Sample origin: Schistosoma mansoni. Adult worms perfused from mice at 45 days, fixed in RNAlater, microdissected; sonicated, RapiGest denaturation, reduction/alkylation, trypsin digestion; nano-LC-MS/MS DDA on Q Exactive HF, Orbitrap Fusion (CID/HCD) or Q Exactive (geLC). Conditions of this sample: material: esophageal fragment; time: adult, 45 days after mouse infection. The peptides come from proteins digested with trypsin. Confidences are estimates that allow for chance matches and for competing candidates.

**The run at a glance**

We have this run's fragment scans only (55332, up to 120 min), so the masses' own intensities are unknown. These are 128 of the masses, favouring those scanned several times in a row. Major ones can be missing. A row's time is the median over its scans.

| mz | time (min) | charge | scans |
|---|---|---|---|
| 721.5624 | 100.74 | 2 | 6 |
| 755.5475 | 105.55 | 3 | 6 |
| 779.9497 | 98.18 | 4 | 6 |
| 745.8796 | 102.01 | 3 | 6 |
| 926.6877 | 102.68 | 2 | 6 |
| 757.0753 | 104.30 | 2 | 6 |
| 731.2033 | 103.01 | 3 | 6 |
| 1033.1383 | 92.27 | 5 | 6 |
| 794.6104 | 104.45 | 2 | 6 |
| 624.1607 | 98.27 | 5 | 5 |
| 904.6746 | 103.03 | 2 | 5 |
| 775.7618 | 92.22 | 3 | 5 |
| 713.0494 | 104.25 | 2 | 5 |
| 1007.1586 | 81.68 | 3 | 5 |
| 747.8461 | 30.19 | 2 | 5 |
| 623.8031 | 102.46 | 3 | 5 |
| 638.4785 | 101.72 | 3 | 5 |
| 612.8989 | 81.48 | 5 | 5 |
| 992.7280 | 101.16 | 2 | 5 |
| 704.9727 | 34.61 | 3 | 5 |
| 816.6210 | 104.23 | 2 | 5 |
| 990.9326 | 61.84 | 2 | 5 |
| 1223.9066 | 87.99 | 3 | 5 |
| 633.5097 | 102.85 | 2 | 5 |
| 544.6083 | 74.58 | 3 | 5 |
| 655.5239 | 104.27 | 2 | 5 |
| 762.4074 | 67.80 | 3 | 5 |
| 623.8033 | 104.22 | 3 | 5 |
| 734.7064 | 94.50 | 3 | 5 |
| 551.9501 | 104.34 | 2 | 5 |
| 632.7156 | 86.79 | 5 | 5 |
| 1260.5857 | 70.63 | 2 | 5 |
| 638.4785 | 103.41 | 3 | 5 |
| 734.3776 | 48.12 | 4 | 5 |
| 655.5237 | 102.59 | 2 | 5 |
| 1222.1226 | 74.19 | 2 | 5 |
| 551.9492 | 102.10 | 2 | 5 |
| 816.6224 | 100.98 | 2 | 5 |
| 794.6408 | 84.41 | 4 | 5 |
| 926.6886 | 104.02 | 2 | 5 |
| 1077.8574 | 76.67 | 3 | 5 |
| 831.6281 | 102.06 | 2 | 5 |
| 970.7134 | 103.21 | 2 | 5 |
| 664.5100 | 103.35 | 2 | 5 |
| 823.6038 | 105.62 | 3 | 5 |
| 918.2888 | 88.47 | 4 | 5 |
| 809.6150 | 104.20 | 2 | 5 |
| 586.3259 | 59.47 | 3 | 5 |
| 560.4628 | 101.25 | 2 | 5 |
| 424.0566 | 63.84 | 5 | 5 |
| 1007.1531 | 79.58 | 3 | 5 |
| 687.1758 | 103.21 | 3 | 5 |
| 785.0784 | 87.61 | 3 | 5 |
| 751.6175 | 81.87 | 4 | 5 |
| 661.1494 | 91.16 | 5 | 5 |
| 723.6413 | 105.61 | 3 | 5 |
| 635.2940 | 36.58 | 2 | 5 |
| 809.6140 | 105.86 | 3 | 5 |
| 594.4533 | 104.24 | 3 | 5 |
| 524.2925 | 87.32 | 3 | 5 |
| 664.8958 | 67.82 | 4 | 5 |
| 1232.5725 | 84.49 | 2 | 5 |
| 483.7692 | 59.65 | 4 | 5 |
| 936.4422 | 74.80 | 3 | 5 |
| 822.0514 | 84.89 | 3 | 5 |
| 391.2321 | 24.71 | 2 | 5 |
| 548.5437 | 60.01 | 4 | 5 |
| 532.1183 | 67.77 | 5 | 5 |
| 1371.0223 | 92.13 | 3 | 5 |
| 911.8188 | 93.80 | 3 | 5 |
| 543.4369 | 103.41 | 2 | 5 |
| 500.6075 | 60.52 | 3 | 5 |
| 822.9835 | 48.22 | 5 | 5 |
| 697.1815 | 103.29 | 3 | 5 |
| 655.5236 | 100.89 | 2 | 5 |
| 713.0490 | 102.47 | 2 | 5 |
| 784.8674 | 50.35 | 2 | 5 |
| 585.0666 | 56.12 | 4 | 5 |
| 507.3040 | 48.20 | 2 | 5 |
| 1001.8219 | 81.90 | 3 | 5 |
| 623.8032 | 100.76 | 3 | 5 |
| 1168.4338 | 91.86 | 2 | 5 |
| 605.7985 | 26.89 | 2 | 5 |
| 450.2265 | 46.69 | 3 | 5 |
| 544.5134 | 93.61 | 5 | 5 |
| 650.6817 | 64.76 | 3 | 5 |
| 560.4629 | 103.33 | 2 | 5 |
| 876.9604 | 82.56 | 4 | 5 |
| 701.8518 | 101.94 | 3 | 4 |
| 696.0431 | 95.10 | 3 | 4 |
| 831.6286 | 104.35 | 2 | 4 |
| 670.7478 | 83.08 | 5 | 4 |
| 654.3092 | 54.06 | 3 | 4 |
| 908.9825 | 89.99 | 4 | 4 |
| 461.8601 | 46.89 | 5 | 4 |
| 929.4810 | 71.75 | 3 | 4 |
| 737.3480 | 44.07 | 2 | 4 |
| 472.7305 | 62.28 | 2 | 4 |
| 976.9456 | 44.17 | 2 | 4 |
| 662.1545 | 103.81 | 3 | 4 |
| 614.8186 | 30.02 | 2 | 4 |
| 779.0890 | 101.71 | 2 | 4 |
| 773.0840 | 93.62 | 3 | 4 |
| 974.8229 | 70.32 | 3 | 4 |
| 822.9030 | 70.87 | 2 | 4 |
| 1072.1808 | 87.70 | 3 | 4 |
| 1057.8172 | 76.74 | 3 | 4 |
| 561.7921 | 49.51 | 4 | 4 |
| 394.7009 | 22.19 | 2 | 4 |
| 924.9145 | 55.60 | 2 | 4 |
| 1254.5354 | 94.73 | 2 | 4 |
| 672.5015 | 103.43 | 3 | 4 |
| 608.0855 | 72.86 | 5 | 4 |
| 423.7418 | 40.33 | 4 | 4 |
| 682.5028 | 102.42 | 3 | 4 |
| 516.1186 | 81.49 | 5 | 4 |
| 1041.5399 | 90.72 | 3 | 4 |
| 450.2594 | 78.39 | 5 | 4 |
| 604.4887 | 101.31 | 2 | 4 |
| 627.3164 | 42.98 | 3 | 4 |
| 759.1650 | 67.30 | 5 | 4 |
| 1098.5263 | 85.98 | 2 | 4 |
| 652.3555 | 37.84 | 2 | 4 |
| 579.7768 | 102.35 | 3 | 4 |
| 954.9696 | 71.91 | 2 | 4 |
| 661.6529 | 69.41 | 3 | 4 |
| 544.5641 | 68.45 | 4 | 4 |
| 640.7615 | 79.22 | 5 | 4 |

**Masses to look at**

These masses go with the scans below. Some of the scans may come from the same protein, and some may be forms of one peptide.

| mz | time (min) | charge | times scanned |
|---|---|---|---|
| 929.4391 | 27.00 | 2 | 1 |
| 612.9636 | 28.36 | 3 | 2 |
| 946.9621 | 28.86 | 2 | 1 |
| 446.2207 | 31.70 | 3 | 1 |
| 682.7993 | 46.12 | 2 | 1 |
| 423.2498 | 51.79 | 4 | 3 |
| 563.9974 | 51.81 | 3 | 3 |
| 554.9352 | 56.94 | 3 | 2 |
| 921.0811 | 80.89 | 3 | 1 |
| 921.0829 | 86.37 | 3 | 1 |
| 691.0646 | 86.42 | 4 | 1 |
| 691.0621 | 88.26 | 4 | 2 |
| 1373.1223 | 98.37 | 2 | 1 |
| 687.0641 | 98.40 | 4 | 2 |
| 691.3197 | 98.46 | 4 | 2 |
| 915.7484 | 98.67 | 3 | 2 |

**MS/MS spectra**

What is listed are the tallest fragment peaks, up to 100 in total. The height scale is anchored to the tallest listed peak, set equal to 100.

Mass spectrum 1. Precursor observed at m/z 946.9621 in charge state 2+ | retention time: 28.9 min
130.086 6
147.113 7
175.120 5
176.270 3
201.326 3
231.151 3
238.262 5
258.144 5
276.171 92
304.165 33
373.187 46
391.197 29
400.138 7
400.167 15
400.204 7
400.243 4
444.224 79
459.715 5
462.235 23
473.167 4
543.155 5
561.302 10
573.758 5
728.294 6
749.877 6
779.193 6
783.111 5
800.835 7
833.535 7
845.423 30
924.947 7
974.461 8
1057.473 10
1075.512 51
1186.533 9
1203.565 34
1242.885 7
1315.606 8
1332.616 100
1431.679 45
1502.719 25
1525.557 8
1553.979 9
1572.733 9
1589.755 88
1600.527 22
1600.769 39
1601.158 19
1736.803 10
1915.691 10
Leading candidate: (cam)-VFSAVEQTEGNRGNAEK [moderate]
From: 14-3-3 epsilon (Q9U491), if the peptide is right
Peaks accounted for: 130.09 (y1-NH3), 147.11 (y1), 258.14 (y2-H2O), 276.17 (a2), 304.17 (b2), 373.19 (b3-H2O), 391.20 (b3), 444.22 (b4-H2O), 462.24 (b4), 561.30 (b5), 845.42 (y8), 974.46 (y9), 1075.51 (y10), 1186.53 (y11-NH3), 1203.57 (y11), 1332.62 (y12), 1431.68 (y13), 1502.72 (y14), 1572.73 (y15-NH3), 1589.76 (y15)

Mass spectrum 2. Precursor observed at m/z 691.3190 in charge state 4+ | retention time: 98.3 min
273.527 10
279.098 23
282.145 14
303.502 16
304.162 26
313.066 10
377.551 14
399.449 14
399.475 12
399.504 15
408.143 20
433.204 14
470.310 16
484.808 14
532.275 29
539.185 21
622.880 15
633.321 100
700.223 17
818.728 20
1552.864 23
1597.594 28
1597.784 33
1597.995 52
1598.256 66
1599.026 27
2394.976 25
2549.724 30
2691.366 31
Leading candidate: YDEMVDAMKEVVEM(ox)AEELTVEER at M+1 [weak]; YDEMVDAM(ox)KEVVEMAEELTVEER at M+1 [very weak]
The doubt is over which residue is modified.
From: 14-3-3 epsilon (Q9U491)
Fragments explained for the first candidate: 279.10 (b2), 304.16 (y2), 408.14 (b3), 433.20 (y3), 532.28 (y4), 539.19 (b4), 633.32 (y5)

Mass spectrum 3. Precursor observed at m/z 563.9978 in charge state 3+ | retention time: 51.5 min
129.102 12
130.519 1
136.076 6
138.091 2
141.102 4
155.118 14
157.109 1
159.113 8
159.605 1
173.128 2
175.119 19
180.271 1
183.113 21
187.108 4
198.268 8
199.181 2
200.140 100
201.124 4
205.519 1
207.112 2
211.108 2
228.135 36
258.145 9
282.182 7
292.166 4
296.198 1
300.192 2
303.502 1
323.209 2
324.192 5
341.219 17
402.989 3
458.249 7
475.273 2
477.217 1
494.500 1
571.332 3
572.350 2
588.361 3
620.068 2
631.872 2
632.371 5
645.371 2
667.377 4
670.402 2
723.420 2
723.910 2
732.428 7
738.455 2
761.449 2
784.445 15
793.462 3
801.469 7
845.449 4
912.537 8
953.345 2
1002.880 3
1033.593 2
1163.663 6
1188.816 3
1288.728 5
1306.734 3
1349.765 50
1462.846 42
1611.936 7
Leading candidate: NLLSVAYKNVIGSRR [very strong]
From: 14-3-3 epsilon (Q9U491)
Peaks accounted for: 136.08 (imm(Y)), 157.11 (y1-H2O), 159.11 (internal SV-CO), 173.13 (internal LS-CO), 175.12 (y1), 183.11 (internal LS-H2O), 187.11 (internal SV), 200.14 (a2), 201.12 (internal LS), 211.11 (b2-NH3), 228.14 (b2), 258.15 (internal SVA), 282.18 (internal LSV-H2O), 292.17 (internal YK), 300.19 (internal LSV), 323.21 (b3-H2O), 324.19 (b3-NH3), 341.22 (b3), 458.25 (y4-NH3), 475.27 (y4), 571.33 (y5-NH3), 588.36 (y5), 631.87 (y11²⁺), 670.40 (y6-NH3), 723.42 (y13-NH3²⁺), 784.45 (y7-NH3), 801.47 (y7), 912.54 (y8-NH3), 1163.66 (y10), 1349.77 (y12), 1462.85 (y13)

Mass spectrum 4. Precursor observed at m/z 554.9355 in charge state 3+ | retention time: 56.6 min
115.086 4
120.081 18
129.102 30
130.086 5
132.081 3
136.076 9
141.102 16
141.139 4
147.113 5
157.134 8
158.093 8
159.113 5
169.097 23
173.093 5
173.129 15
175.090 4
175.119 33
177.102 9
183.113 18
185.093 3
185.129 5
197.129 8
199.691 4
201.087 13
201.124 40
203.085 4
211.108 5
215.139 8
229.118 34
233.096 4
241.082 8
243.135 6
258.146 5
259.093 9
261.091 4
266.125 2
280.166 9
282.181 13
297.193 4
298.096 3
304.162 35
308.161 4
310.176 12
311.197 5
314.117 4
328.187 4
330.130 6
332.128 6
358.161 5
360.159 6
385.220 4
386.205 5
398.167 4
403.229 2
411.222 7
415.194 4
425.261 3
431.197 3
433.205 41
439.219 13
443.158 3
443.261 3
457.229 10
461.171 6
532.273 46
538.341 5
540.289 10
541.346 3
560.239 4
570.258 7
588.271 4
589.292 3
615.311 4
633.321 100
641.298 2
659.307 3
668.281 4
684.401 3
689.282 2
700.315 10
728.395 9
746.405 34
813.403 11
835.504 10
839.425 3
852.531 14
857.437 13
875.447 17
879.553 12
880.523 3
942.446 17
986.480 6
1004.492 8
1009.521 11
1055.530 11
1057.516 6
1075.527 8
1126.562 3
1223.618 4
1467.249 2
Leading candidate: EVVEMAEELTVEER [very strong]
From: 14-3-3 epsilon (Q9U491)
Peaks accounted for: 158.09 (y1-NH3), 173.09 (internal AE-CO), 175.09 (internal MA-CO), 175.12 (y1), 197.13 (internal LT-H2O), 201.09 (internal AE), 201.12 (a2), 203.09 (internal MA), 211.11 (b2-H2O), 215.14 (internal LT), 229.12 (b2), 233.10 (internal EM-CO), 241.08 (internal EE-H2O), 243.14 (internal EL), 259.09 (internal EE), 261.09 (internal EM), 304.16 (y2), 308.16 (y5-H2O²⁺), 310.18 (b3-H2O), 314.12 (internal EMA-H2O), 328.19 (b3), 330.13 (internal AEE), 332.13 (internal EMA), 358.16 (internal VEE), 360.16 (internal VEM), 415.19 (y3-H2O), 431.20 (internal VEMA), 433.21 (y3), 439.22 (b4-H2O), 457.23 (b4), 461.17 (internal EMAE), 532.27 (y4), 570.26 (b5-H2O), 588.27 (b5), 615.31 (y5-H2O), 633.32 (y5), 641.30 (b6-H2O), 659.31 (b6), 728.40 (y6-H2O), 746.41 (y6), 857.44 (y7-H2O), 875.45 (y7), 986.48 (y8-H2O), 1004.49 (y8), 1057.52 (y9-H2O), 1075.53 (y9)

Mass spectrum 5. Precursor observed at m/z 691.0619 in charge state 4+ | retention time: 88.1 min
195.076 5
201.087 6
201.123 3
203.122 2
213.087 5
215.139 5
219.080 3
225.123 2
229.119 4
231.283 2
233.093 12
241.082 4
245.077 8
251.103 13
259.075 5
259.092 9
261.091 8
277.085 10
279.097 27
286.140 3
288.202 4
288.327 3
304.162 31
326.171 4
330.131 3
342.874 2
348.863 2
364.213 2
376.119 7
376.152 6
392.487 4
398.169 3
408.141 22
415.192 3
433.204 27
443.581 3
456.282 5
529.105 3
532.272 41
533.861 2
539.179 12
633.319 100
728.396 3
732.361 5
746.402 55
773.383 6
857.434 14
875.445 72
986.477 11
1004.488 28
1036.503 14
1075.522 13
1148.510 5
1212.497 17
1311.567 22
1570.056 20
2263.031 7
Compared with scan 4, the neutral mass is about 1098.43 Da heavier. Shared peaks include that scan's y2, y3, y4, y5, y6, y7, y8 and y9.
Leading candidate: YDEMVDAMKEVVEM(ox)AEELTVEER [strong]
From: 14-3-3 epsilon (Q9U491)
Peaks accounted for: 201.09 (internal AE), 201.12 (internal TV), 215.14 (internal LT), 219.08 (internal M(ox)A), 229.12 (internal EV), 233.09 (internal EM-CO), 241.08 (internal EE-H2O), 245.08 (internal DE), 251.10 (a2), 259.08 (internal EM(ox)-H2O), 259.09 (internal EE), 261.09 (internal EM), 277.09 (internal EM(ox)), 279.10 (b2), 286.14 (internal VDA), 304.16 (y2), 330.13 (internal AEE), 376.12 (internal DEM), 376.15 (internal VEM(ox)), 408.14 (b3), 415.19 (y3-H2O), 433.20 (y3), 456.28 (internal KEVV), 532.27 (y4), 539.18 (b4), 633.32 (y5), 728.40 (y6-H2O), 746.40 (y6), 857.43 (y7-H2O), 875.45 (y7), 986.48 (y8-H2O), 1004.49 (y8), 1075.52 (y9), 1212.50 (b10), 1311.57 (b11)

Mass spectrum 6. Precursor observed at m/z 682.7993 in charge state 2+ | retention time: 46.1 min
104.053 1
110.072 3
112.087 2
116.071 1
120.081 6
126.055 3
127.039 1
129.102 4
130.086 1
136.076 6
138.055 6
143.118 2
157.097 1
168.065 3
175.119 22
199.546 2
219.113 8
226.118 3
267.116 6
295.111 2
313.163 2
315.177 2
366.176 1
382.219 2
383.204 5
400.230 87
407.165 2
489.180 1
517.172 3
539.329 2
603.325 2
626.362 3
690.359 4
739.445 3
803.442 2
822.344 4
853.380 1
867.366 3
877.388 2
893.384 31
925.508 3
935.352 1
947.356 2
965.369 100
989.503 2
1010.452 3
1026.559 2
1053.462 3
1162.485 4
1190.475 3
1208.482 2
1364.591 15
Leading candidate: no reliable match

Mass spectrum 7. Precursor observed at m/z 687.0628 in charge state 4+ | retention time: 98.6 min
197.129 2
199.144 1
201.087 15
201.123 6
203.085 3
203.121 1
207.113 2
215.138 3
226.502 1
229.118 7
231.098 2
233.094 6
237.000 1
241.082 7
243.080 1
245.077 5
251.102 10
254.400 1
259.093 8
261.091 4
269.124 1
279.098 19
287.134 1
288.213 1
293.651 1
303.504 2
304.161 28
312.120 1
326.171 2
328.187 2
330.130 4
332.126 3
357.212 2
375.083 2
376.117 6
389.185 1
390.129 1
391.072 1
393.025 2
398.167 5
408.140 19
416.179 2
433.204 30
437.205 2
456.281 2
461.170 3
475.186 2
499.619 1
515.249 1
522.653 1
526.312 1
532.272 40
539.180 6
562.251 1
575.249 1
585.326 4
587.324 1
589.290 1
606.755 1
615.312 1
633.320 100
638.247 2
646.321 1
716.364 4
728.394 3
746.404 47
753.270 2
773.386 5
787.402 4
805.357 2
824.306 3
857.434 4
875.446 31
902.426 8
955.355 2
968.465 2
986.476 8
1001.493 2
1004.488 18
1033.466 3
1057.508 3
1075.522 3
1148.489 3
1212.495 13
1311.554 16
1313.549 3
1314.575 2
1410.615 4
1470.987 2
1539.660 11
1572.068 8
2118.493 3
Compared with scan 5, this peptide measures about 16.00 Da lighter. The peaks in common include scan 5's y2, y3, y4, y5, y6, y7, y8 and y9.
Leading candidate: YDEMVDAMKEVVEMAEELTVEER [very strong]
From: 14-3-3 epsilon (Q9U491)
Peaks accounted for: 197.13 (internal LT-H2O), 199.14 (internal VV), 201.09 (internal AE), 201.12 (internal TV), 203.09 (internal AM), 215.14 (internal LT), 229.12 (internal EV), 231.10 (internal EE-CO), 233.09 (internal EM-CO), 241.08 (internal EE-H2O), 243.08 (internal EM-H2O), 245.08 (internal DE), 251.10 (a2), 259.09 (internal EE), 261.09 (internal EM), 279.10 (b2), 287.13 (y2-NH3), 304.16 (y2), 312.12 (internal AEE-H2O), 328.19 (internal EVV), 330.13 (internal AEE), 332.13 (internal EMA), 357.21 (internal KEV), 376.12 (internal DEM), 389.19 (internal MKE), 390.13 (b3-H2O), 408.14 (b3), 416.18 (y3-NH3), 433.20 (y3), 456.28 (internal KEVV), 461.17 (internal EMAE), 475.19 (internal DEMV), 515.25 (y4-NH3), 532.27 (y4), 539.18 (b4), 606.76 (b10²⁺), 615.31 (y5-H2O), 633.32 (y5), 638.25 (b5), 728.39 (y6-H2O), 746.40 (y6), 753.27 (b6), 824.31 (b7), 857.43 (y7-H2O), 875.45 (y7), 955.36 (b8), 986.48 (y8-H2O), 1004.49 (y8), 1057.51 (y9-H2O), 1075.52 (y9), 1212.50 (b10), 1311.55 (b11), 1410.62 (b12), 1539.66 (b13)

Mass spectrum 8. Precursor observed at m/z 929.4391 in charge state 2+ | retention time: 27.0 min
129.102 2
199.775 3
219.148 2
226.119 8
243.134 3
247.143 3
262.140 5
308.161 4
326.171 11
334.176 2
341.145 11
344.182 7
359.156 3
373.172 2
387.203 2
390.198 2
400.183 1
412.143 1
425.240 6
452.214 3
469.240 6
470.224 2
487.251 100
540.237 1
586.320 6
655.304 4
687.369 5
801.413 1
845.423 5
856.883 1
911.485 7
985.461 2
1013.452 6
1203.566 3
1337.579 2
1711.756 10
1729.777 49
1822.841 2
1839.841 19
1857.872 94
Leading candidate: VFSAVEQTEGNRGNAEK and a sodium ion in place of a proton (+21.982 Da), position not fixed by the fragments [weak]
From: 14-3-3 epsilon (Q9U491), if the peptide is right
Peaks accounted for: 129.10 (y1-H2O), 219.15 (a2), 247.14 (b2), 334.18 (b3), 387.20 (b4-H2O), 655.30 (b6), 845.42 (y8), 985.46 (a9), 1013.45 (b9), 1203.57 (y11), 1337.58 (y12-NH3), 1711.76 (b16), 1857.87 (parent)

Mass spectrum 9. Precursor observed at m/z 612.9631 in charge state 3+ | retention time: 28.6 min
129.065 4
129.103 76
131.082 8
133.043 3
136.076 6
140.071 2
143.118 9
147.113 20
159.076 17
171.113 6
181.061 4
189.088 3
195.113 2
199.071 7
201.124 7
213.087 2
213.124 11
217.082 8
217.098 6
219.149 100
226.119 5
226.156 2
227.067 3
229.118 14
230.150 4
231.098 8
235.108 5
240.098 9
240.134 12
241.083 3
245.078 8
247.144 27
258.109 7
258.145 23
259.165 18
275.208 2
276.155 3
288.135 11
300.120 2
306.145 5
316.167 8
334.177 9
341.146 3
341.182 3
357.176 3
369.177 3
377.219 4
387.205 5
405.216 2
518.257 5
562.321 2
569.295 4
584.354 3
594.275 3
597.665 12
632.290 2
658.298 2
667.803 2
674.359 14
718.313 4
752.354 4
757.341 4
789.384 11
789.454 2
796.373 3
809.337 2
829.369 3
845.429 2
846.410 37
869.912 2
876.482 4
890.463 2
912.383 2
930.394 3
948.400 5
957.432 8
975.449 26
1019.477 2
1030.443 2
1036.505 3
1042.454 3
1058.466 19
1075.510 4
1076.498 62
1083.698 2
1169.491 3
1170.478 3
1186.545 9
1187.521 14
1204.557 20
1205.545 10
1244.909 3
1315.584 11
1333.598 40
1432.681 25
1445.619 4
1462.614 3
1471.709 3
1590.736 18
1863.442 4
Leading candidate: VFSAVEQTEGN(deam)RGNAEK [very strong]
From: 14-3-3 epsilon (Q9U491)
Peaks accounted for: 129.10 (y1-H2O), 131.08 (internal SA-CO), 143.12 (internal AV-CO), 147.11 (y1), 159.08 (internal SA), 171.11 (internal AV), 201.12 (internal VE-CO), 213.09 (internal TE-H2O), 217.10 (internal FS-H2O), 219.15 (a2), 229.12 (internal VE), 231.10 (internal TE), 235.11 (internal FS), 240.10 (internal EQ-H2O), 247.14 (b2), 258.11 (internal EQ), 258.15 (y2-H2O), 276.16 (y2), 288.14 (internal FSA-H2O), 306.15 (internal FSA), 316.17 (b3-H2O), 334.18 (b3), 357.18 (internal VEQ), 377.22 (a4), 387.21 (b4-H2O), 405.22 (b4), 518.26 (y5), 658.30 (y12-H2O²⁺), 674.36 (y6), 752.35 (y14²⁺), 789.38 (y7), 846.41 (y8), 957.43 (y9-H2O), 975.45 (y9), 1076.50 (y10), 1186.55 (y11-H2O), 1187.52 (y11-NH3), 1204.56 (y11), 1315.58 (y12-H2O), 1333.60 (y12), 1590.74 (y15)

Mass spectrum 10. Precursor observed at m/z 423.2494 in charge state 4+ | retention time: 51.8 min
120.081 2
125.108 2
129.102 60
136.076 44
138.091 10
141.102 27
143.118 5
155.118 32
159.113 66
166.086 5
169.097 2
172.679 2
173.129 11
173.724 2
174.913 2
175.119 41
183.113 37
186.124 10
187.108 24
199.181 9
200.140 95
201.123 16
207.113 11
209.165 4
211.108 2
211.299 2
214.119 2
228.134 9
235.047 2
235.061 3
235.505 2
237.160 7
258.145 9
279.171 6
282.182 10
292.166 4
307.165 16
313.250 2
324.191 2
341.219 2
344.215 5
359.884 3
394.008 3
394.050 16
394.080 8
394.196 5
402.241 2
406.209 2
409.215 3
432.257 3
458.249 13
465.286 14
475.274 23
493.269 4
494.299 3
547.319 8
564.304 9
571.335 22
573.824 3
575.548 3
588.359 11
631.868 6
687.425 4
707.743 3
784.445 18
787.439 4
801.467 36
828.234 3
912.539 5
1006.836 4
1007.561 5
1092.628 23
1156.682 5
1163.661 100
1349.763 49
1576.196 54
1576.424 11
The same neutral mass as scan 3, at another charge and at about the same time. Recurring here: scan 3's b3, y1, y4, y5, y7, y10, y11²⁺ and y12.
Leading candidate: NLLSVAYKNVIGSRR [very strong]
From: 14-3-3 epsilon (Q9U491)
Peaks accounted for: 136.08 (imm(Y)), 159.11 (internal SV-CO), 169.10 (internal SV-H2O), 173.13 (internal LS-CO), 175.12 (y1), 183.11 (internal LS-H2O), 186.12 (internal NV-CO), 187.11 (internal SV), 200.14 (a2), 201.12 (internal LS), 211.11 (b2-NH3), 214.12 (internal NV), 228.13 (b2), 258.15 (internal SVA), 292.17 (internal YK), 324.19 (b3-NH3), 341.22 (b3), 344.22 (y6²⁺), 406.21 (internal YKN), 458.25 (y4-NH3), 465.29 (y8²⁺), 475.27 (y4), 571.34 (y5-NH3), 573.82 (y10-NH3²⁺), 588.36 (y5), 631.87 (y11²⁺), 687.43 (y6), 784.45 (y7-NH3), 801.47 (y7), 912.54 (y8-NH3), 1092.63 (y9), 1163.66 (y10), 1349.76 (y12)

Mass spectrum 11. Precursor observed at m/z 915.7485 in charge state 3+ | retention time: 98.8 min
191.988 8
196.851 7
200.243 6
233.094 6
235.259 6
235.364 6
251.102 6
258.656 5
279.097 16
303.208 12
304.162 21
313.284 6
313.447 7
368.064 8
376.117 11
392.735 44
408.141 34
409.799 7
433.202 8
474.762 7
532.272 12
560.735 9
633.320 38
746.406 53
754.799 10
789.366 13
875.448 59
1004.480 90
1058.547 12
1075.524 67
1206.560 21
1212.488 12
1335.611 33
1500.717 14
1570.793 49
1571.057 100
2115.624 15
The same neutral mass as scan 7, at another charge and at about the same time. Shared peaks include that scan's y2, y3, y4, y5, y6, y7, y8 and y9.
Leading candidate: YDEMVDAMKEVVEMAEELTVEER [very strong]
From: 14-3-3 epsilon (Q9U491)
Peaks accounted for: 251.10 (a2), 279.10 (b2), 304.16 (y2), 376.12 (internal DEM), 408.14 (b3), 433.20 (y3), 532.27 (y4), 633.32 (y5), 746.41 (y6), 875.45 (y7), 1004.48 (y8), 1075.52 (y9), 1206.56 (y10), 1212.49 (b10), 1335.61 (y11)

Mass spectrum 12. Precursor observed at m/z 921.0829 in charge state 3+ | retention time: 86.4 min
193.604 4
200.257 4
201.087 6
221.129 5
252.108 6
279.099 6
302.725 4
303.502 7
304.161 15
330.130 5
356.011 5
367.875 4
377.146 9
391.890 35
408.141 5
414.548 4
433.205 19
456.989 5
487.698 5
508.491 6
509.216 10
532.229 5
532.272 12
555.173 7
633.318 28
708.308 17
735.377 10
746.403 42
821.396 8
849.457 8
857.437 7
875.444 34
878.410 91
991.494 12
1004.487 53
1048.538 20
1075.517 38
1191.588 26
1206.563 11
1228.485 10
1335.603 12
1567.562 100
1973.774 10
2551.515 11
The same neutral mass as scan 5, at another charge, but 2 min earlier. A modification may sit on another residue here, which would move the fragments between the two sites. The peaks in common include that scan's y2, y3, y4, y5, y6, y7, y8 and y9.
Leading candidate: YDEM(ox)VDAMKEVVEMAEELTVEER [strong]; YDEMVDAM(ox)KEVVEMAEELTVEER [very weak]
The doubt is over which residue is modified.
From: 14-3-3 epsilon (Q9U491)
Fragments explained for the first candidate: 201.09 (internal AE), 279.10 (b2), 304.16 (y2), 330.13 (internal AEE), 408.14 (b3), 433.21 (y3), 532.27 (y4), 555.17 (b4), 633.32 (y5), 746.40 (y6), 857.44 (y7-H2O), 875.44 (y7), 1004.49 (y8), 1075.52 (y9), 1206.56 (y10), 1228.49 (b10), 1335.60 (y11)
Probable co-eluting peptide: HNALLADIEAYGSTIEALGIQASSC(cam)R [z=3] - 252.11 (b2), 509.22 (y4), 708.31 (y6), 735.38 (b7), 821.40 (y7), 878.41 (y8), 991.49 (y9), 1048.54 (b10)

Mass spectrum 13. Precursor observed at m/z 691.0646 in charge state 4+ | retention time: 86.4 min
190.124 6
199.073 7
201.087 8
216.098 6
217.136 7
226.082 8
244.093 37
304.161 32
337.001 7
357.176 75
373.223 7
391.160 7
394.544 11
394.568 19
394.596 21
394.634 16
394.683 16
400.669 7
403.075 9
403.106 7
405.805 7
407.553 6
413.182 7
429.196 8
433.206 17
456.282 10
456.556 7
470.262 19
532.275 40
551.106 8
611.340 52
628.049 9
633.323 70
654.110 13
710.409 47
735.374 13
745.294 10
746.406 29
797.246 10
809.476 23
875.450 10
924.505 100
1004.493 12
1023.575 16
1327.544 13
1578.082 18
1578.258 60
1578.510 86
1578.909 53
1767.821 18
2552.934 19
Leading candidate: YDEM(ox)VDAMKEVVEMAEELTVEER [weak]; YDEMVDAM(ox)KEVVEMAEELTVEER [very weak]; YDEMVDAMKEVVEM(ox)AEELTVEER [very weak]
The doubt is over which residue is modified.
From: 14-3-3 epsilon (Q9U491)
Fragments explained for the first candidate: 304.16 (y2), 433.21 (y3), 456.28 (internal KEVV), 532.28 (y4), 633.32 (y5), 746.41 (y6), 875.45 (y7), 1004.49 (y8)
Probable co-eluting peptide: NELIFEGPFVDVVTSYIK [z=3] - 244.09 (b2), 357.18 (b3), 470.26 (b4), 611.34 (y5), 710.41 (y6), 809.48 (y7), 924.51 (y8), 1023.58 (y9)

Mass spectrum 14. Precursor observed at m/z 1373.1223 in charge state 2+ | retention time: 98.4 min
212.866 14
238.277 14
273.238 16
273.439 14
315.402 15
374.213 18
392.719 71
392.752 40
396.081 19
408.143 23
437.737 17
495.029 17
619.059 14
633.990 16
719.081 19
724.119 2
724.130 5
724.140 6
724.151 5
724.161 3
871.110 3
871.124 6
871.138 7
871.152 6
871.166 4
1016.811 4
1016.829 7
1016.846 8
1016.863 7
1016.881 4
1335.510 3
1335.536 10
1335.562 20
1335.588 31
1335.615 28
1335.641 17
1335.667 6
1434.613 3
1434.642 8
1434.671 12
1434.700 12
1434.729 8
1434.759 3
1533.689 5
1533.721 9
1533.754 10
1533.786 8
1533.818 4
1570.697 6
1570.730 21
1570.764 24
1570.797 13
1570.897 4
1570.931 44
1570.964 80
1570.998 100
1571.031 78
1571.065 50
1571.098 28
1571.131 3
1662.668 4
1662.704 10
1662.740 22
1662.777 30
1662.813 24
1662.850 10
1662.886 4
Leading candidate: YDEMVDAMKEVVEMAEELTVEER [weak]
From: 14-3-3 epsilon (Q9U491), if the peptide is right
Peaks accounted for: 408.14 (b3), 1335.62 (y11), 1434.67 (y12), 1533.75 (y13), 1662.78 (y14)

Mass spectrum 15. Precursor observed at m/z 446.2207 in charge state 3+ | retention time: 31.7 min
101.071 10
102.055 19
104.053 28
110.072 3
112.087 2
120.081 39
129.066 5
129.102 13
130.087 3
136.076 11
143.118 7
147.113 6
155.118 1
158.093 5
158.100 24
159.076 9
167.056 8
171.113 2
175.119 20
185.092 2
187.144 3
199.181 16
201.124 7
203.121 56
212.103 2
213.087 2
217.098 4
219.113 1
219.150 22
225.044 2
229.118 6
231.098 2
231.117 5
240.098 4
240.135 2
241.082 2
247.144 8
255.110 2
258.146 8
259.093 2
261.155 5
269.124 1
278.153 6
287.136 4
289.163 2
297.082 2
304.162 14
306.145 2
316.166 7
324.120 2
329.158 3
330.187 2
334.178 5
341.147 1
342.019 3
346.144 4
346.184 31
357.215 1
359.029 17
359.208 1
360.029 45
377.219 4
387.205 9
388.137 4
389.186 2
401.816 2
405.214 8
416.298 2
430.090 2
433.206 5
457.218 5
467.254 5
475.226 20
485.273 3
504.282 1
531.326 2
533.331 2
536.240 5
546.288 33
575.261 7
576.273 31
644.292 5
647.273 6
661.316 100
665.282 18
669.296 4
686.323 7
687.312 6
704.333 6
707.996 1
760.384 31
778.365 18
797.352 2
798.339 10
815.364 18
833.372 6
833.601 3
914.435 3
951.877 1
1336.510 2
Compared with scan 9, this peptide measures about 500.23 Da lighter. Recurring here: scan 9's b2, b3 and b4. Shifted by that mass: that scan's y7 to 289.16 (y2 here), y8 to 346.18 (y3 here), y9 to 475.23 (y4 here), y10 to 576.27 (y5 here), y11 to 704.33 (y6 here).
Leading candidate: VFSAVEQTEGNR [very strong]
From: 14-3-3 epsilon (Q9U491)
Peaks accounted for: 101.07 (imm(Q)), 102.06 (imm(E)), 112.09 (imm(R-NH3)), 120.08 (imm(F)), 158.09 (y1-NH3), 175.12 (y1), 219.15 (a2), 240.14 (internal SAV-H2O), 247.14 (b2), 258.15 (internal SAV), 289.16 (y2), 306.15 (internal FSA), 316.17 (b3-H2O), 329.16 (y3-NH3), 334.18 (b3), 346.18 (y3), 377.22 (a4), 387.21 (b4-H2O), 405.21 (b4), 457.22 (y4-H2O), 475.23 (y4), 504.28 (b5), 576.27 (y5), 686.32 (y6-H2O), 687.31 (y6-NH3), 704.33 (y6), 815.36 (y7-H2O), 833.37 (y7), 914.44 (y8-H2O)

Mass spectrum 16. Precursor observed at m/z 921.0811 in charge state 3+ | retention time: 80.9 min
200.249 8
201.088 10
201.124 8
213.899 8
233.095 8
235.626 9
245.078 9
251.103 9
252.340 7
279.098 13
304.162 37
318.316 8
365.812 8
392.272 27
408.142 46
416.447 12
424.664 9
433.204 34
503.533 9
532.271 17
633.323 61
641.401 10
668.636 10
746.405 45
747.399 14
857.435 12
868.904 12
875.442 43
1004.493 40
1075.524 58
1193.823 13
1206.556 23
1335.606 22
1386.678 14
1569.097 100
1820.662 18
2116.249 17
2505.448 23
The same neutral mass as scan 5, in a different charge state, but 7 min earlier. A modification may sit on another residue here, which would move the fragments between the two sites. Shared peaks include scan 5's y2, y3, y4, y5, y6, y7, y8 and y9.
Leading candidate: YDEMVDAM(ox)KEVVEMAEELTVEER [weak]; YDEM(ox)VDAMKEVVEMAEELTVEER [very weak]
The doubt is over which residue is modified.
From: 14-3-3 epsilon (Q9U491)
Fragments explained for the first candidate: 201.09 (internal AE), 201.12 (internal TV), 245.08 (internal DE), 251.10 (a2), 279.10 (b2), 304.16 (y2), 408.14 (b3), 433.20 (y3), 532.27 (y4), 633.32 (y5), 746.41 (y6), 857.44 (y7-H2O), 875.44 (y7), 1004.49 (y8), 1075.52 (y9), 1206.56 (y10), 1335.61 (y11)

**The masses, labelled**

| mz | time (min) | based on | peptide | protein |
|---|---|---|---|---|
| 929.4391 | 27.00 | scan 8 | VFSAVEQTEGNRGNAEK plus a sodium ion in place of a proton (+21.982 Da), site not determined (only a guess) | 14-3-3 epsilon (Q9U491), if the peptide is right |
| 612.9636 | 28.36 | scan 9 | VFSAVEQTEGN(deam)RGNAEK | 14-3-3 epsilon (Q9U491) |
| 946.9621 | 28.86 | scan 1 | (cam)-VFSAVEQTEGNRGNAEK (uncertain) | 14-3-3 epsilon (Q9U491), if the peptide is right |
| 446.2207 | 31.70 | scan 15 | VFSAVEQTEGNR | 14-3-3 epsilon (Q9U491) |
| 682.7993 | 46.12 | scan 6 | no label | - |
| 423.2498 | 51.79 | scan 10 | NLLSVAYKNVIGSRR | 14-3-3 epsilon (Q9U491) |
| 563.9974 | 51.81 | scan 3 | NLLSVAYKNVIGSRR | 14-3-3 epsilon (Q9U491) |
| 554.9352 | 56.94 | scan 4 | EVVEMAEELTVEER | 14-3-3 epsilon (Q9U491) |
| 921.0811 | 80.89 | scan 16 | YDEMVDAM(ox)KEVVEMAEELTVEER (site uncertain) | 14-3-3 epsilon (Q9U491) |
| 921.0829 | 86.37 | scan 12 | YDEM(ox)VDAMKEVVEMAEELTVEER (site uncertain) | 14-3-3 epsilon (Q9U491) |
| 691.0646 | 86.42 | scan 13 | YDEM(ox)VDAMKEVVEMAEELTVEER (site uncertain) | 14-3-3 epsilon (Q9U491) |
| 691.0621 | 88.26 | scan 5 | YDEMVDAMKEVVEM(ox)AEELTVEER | 14-3-3 epsilon (Q9U491) |
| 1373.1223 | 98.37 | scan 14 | YDEMVDAMKEVVEMAEELTVEER (uncertain) | 14-3-3 epsilon (Q9U491), if the peptide is right |
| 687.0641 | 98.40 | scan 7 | YDEMVDAMKEVVEMAEELTVEER | 14-3-3 epsilon (Q9U491) |
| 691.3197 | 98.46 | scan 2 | YDEMVDAMKEVVEM(ox)AEELTVEER at M+1 (site uncertain) | 14-3-3 epsilon (Q9U491) |
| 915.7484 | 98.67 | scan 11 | YDEMVDAMKEVVEMAEELTVEER | 14-3-3 epsilon (Q9U491) |

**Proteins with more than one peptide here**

- Scans 2, 3, 4, 5, 7, 9, 10, 11, 12, 13, 15 and 16: 5 peptides of 14-3-3 epsilon (Q9U491). These scans cover residues 20-57 and 62-78 of its 249 residues. Scans 1, 8 and 14 may belong here too.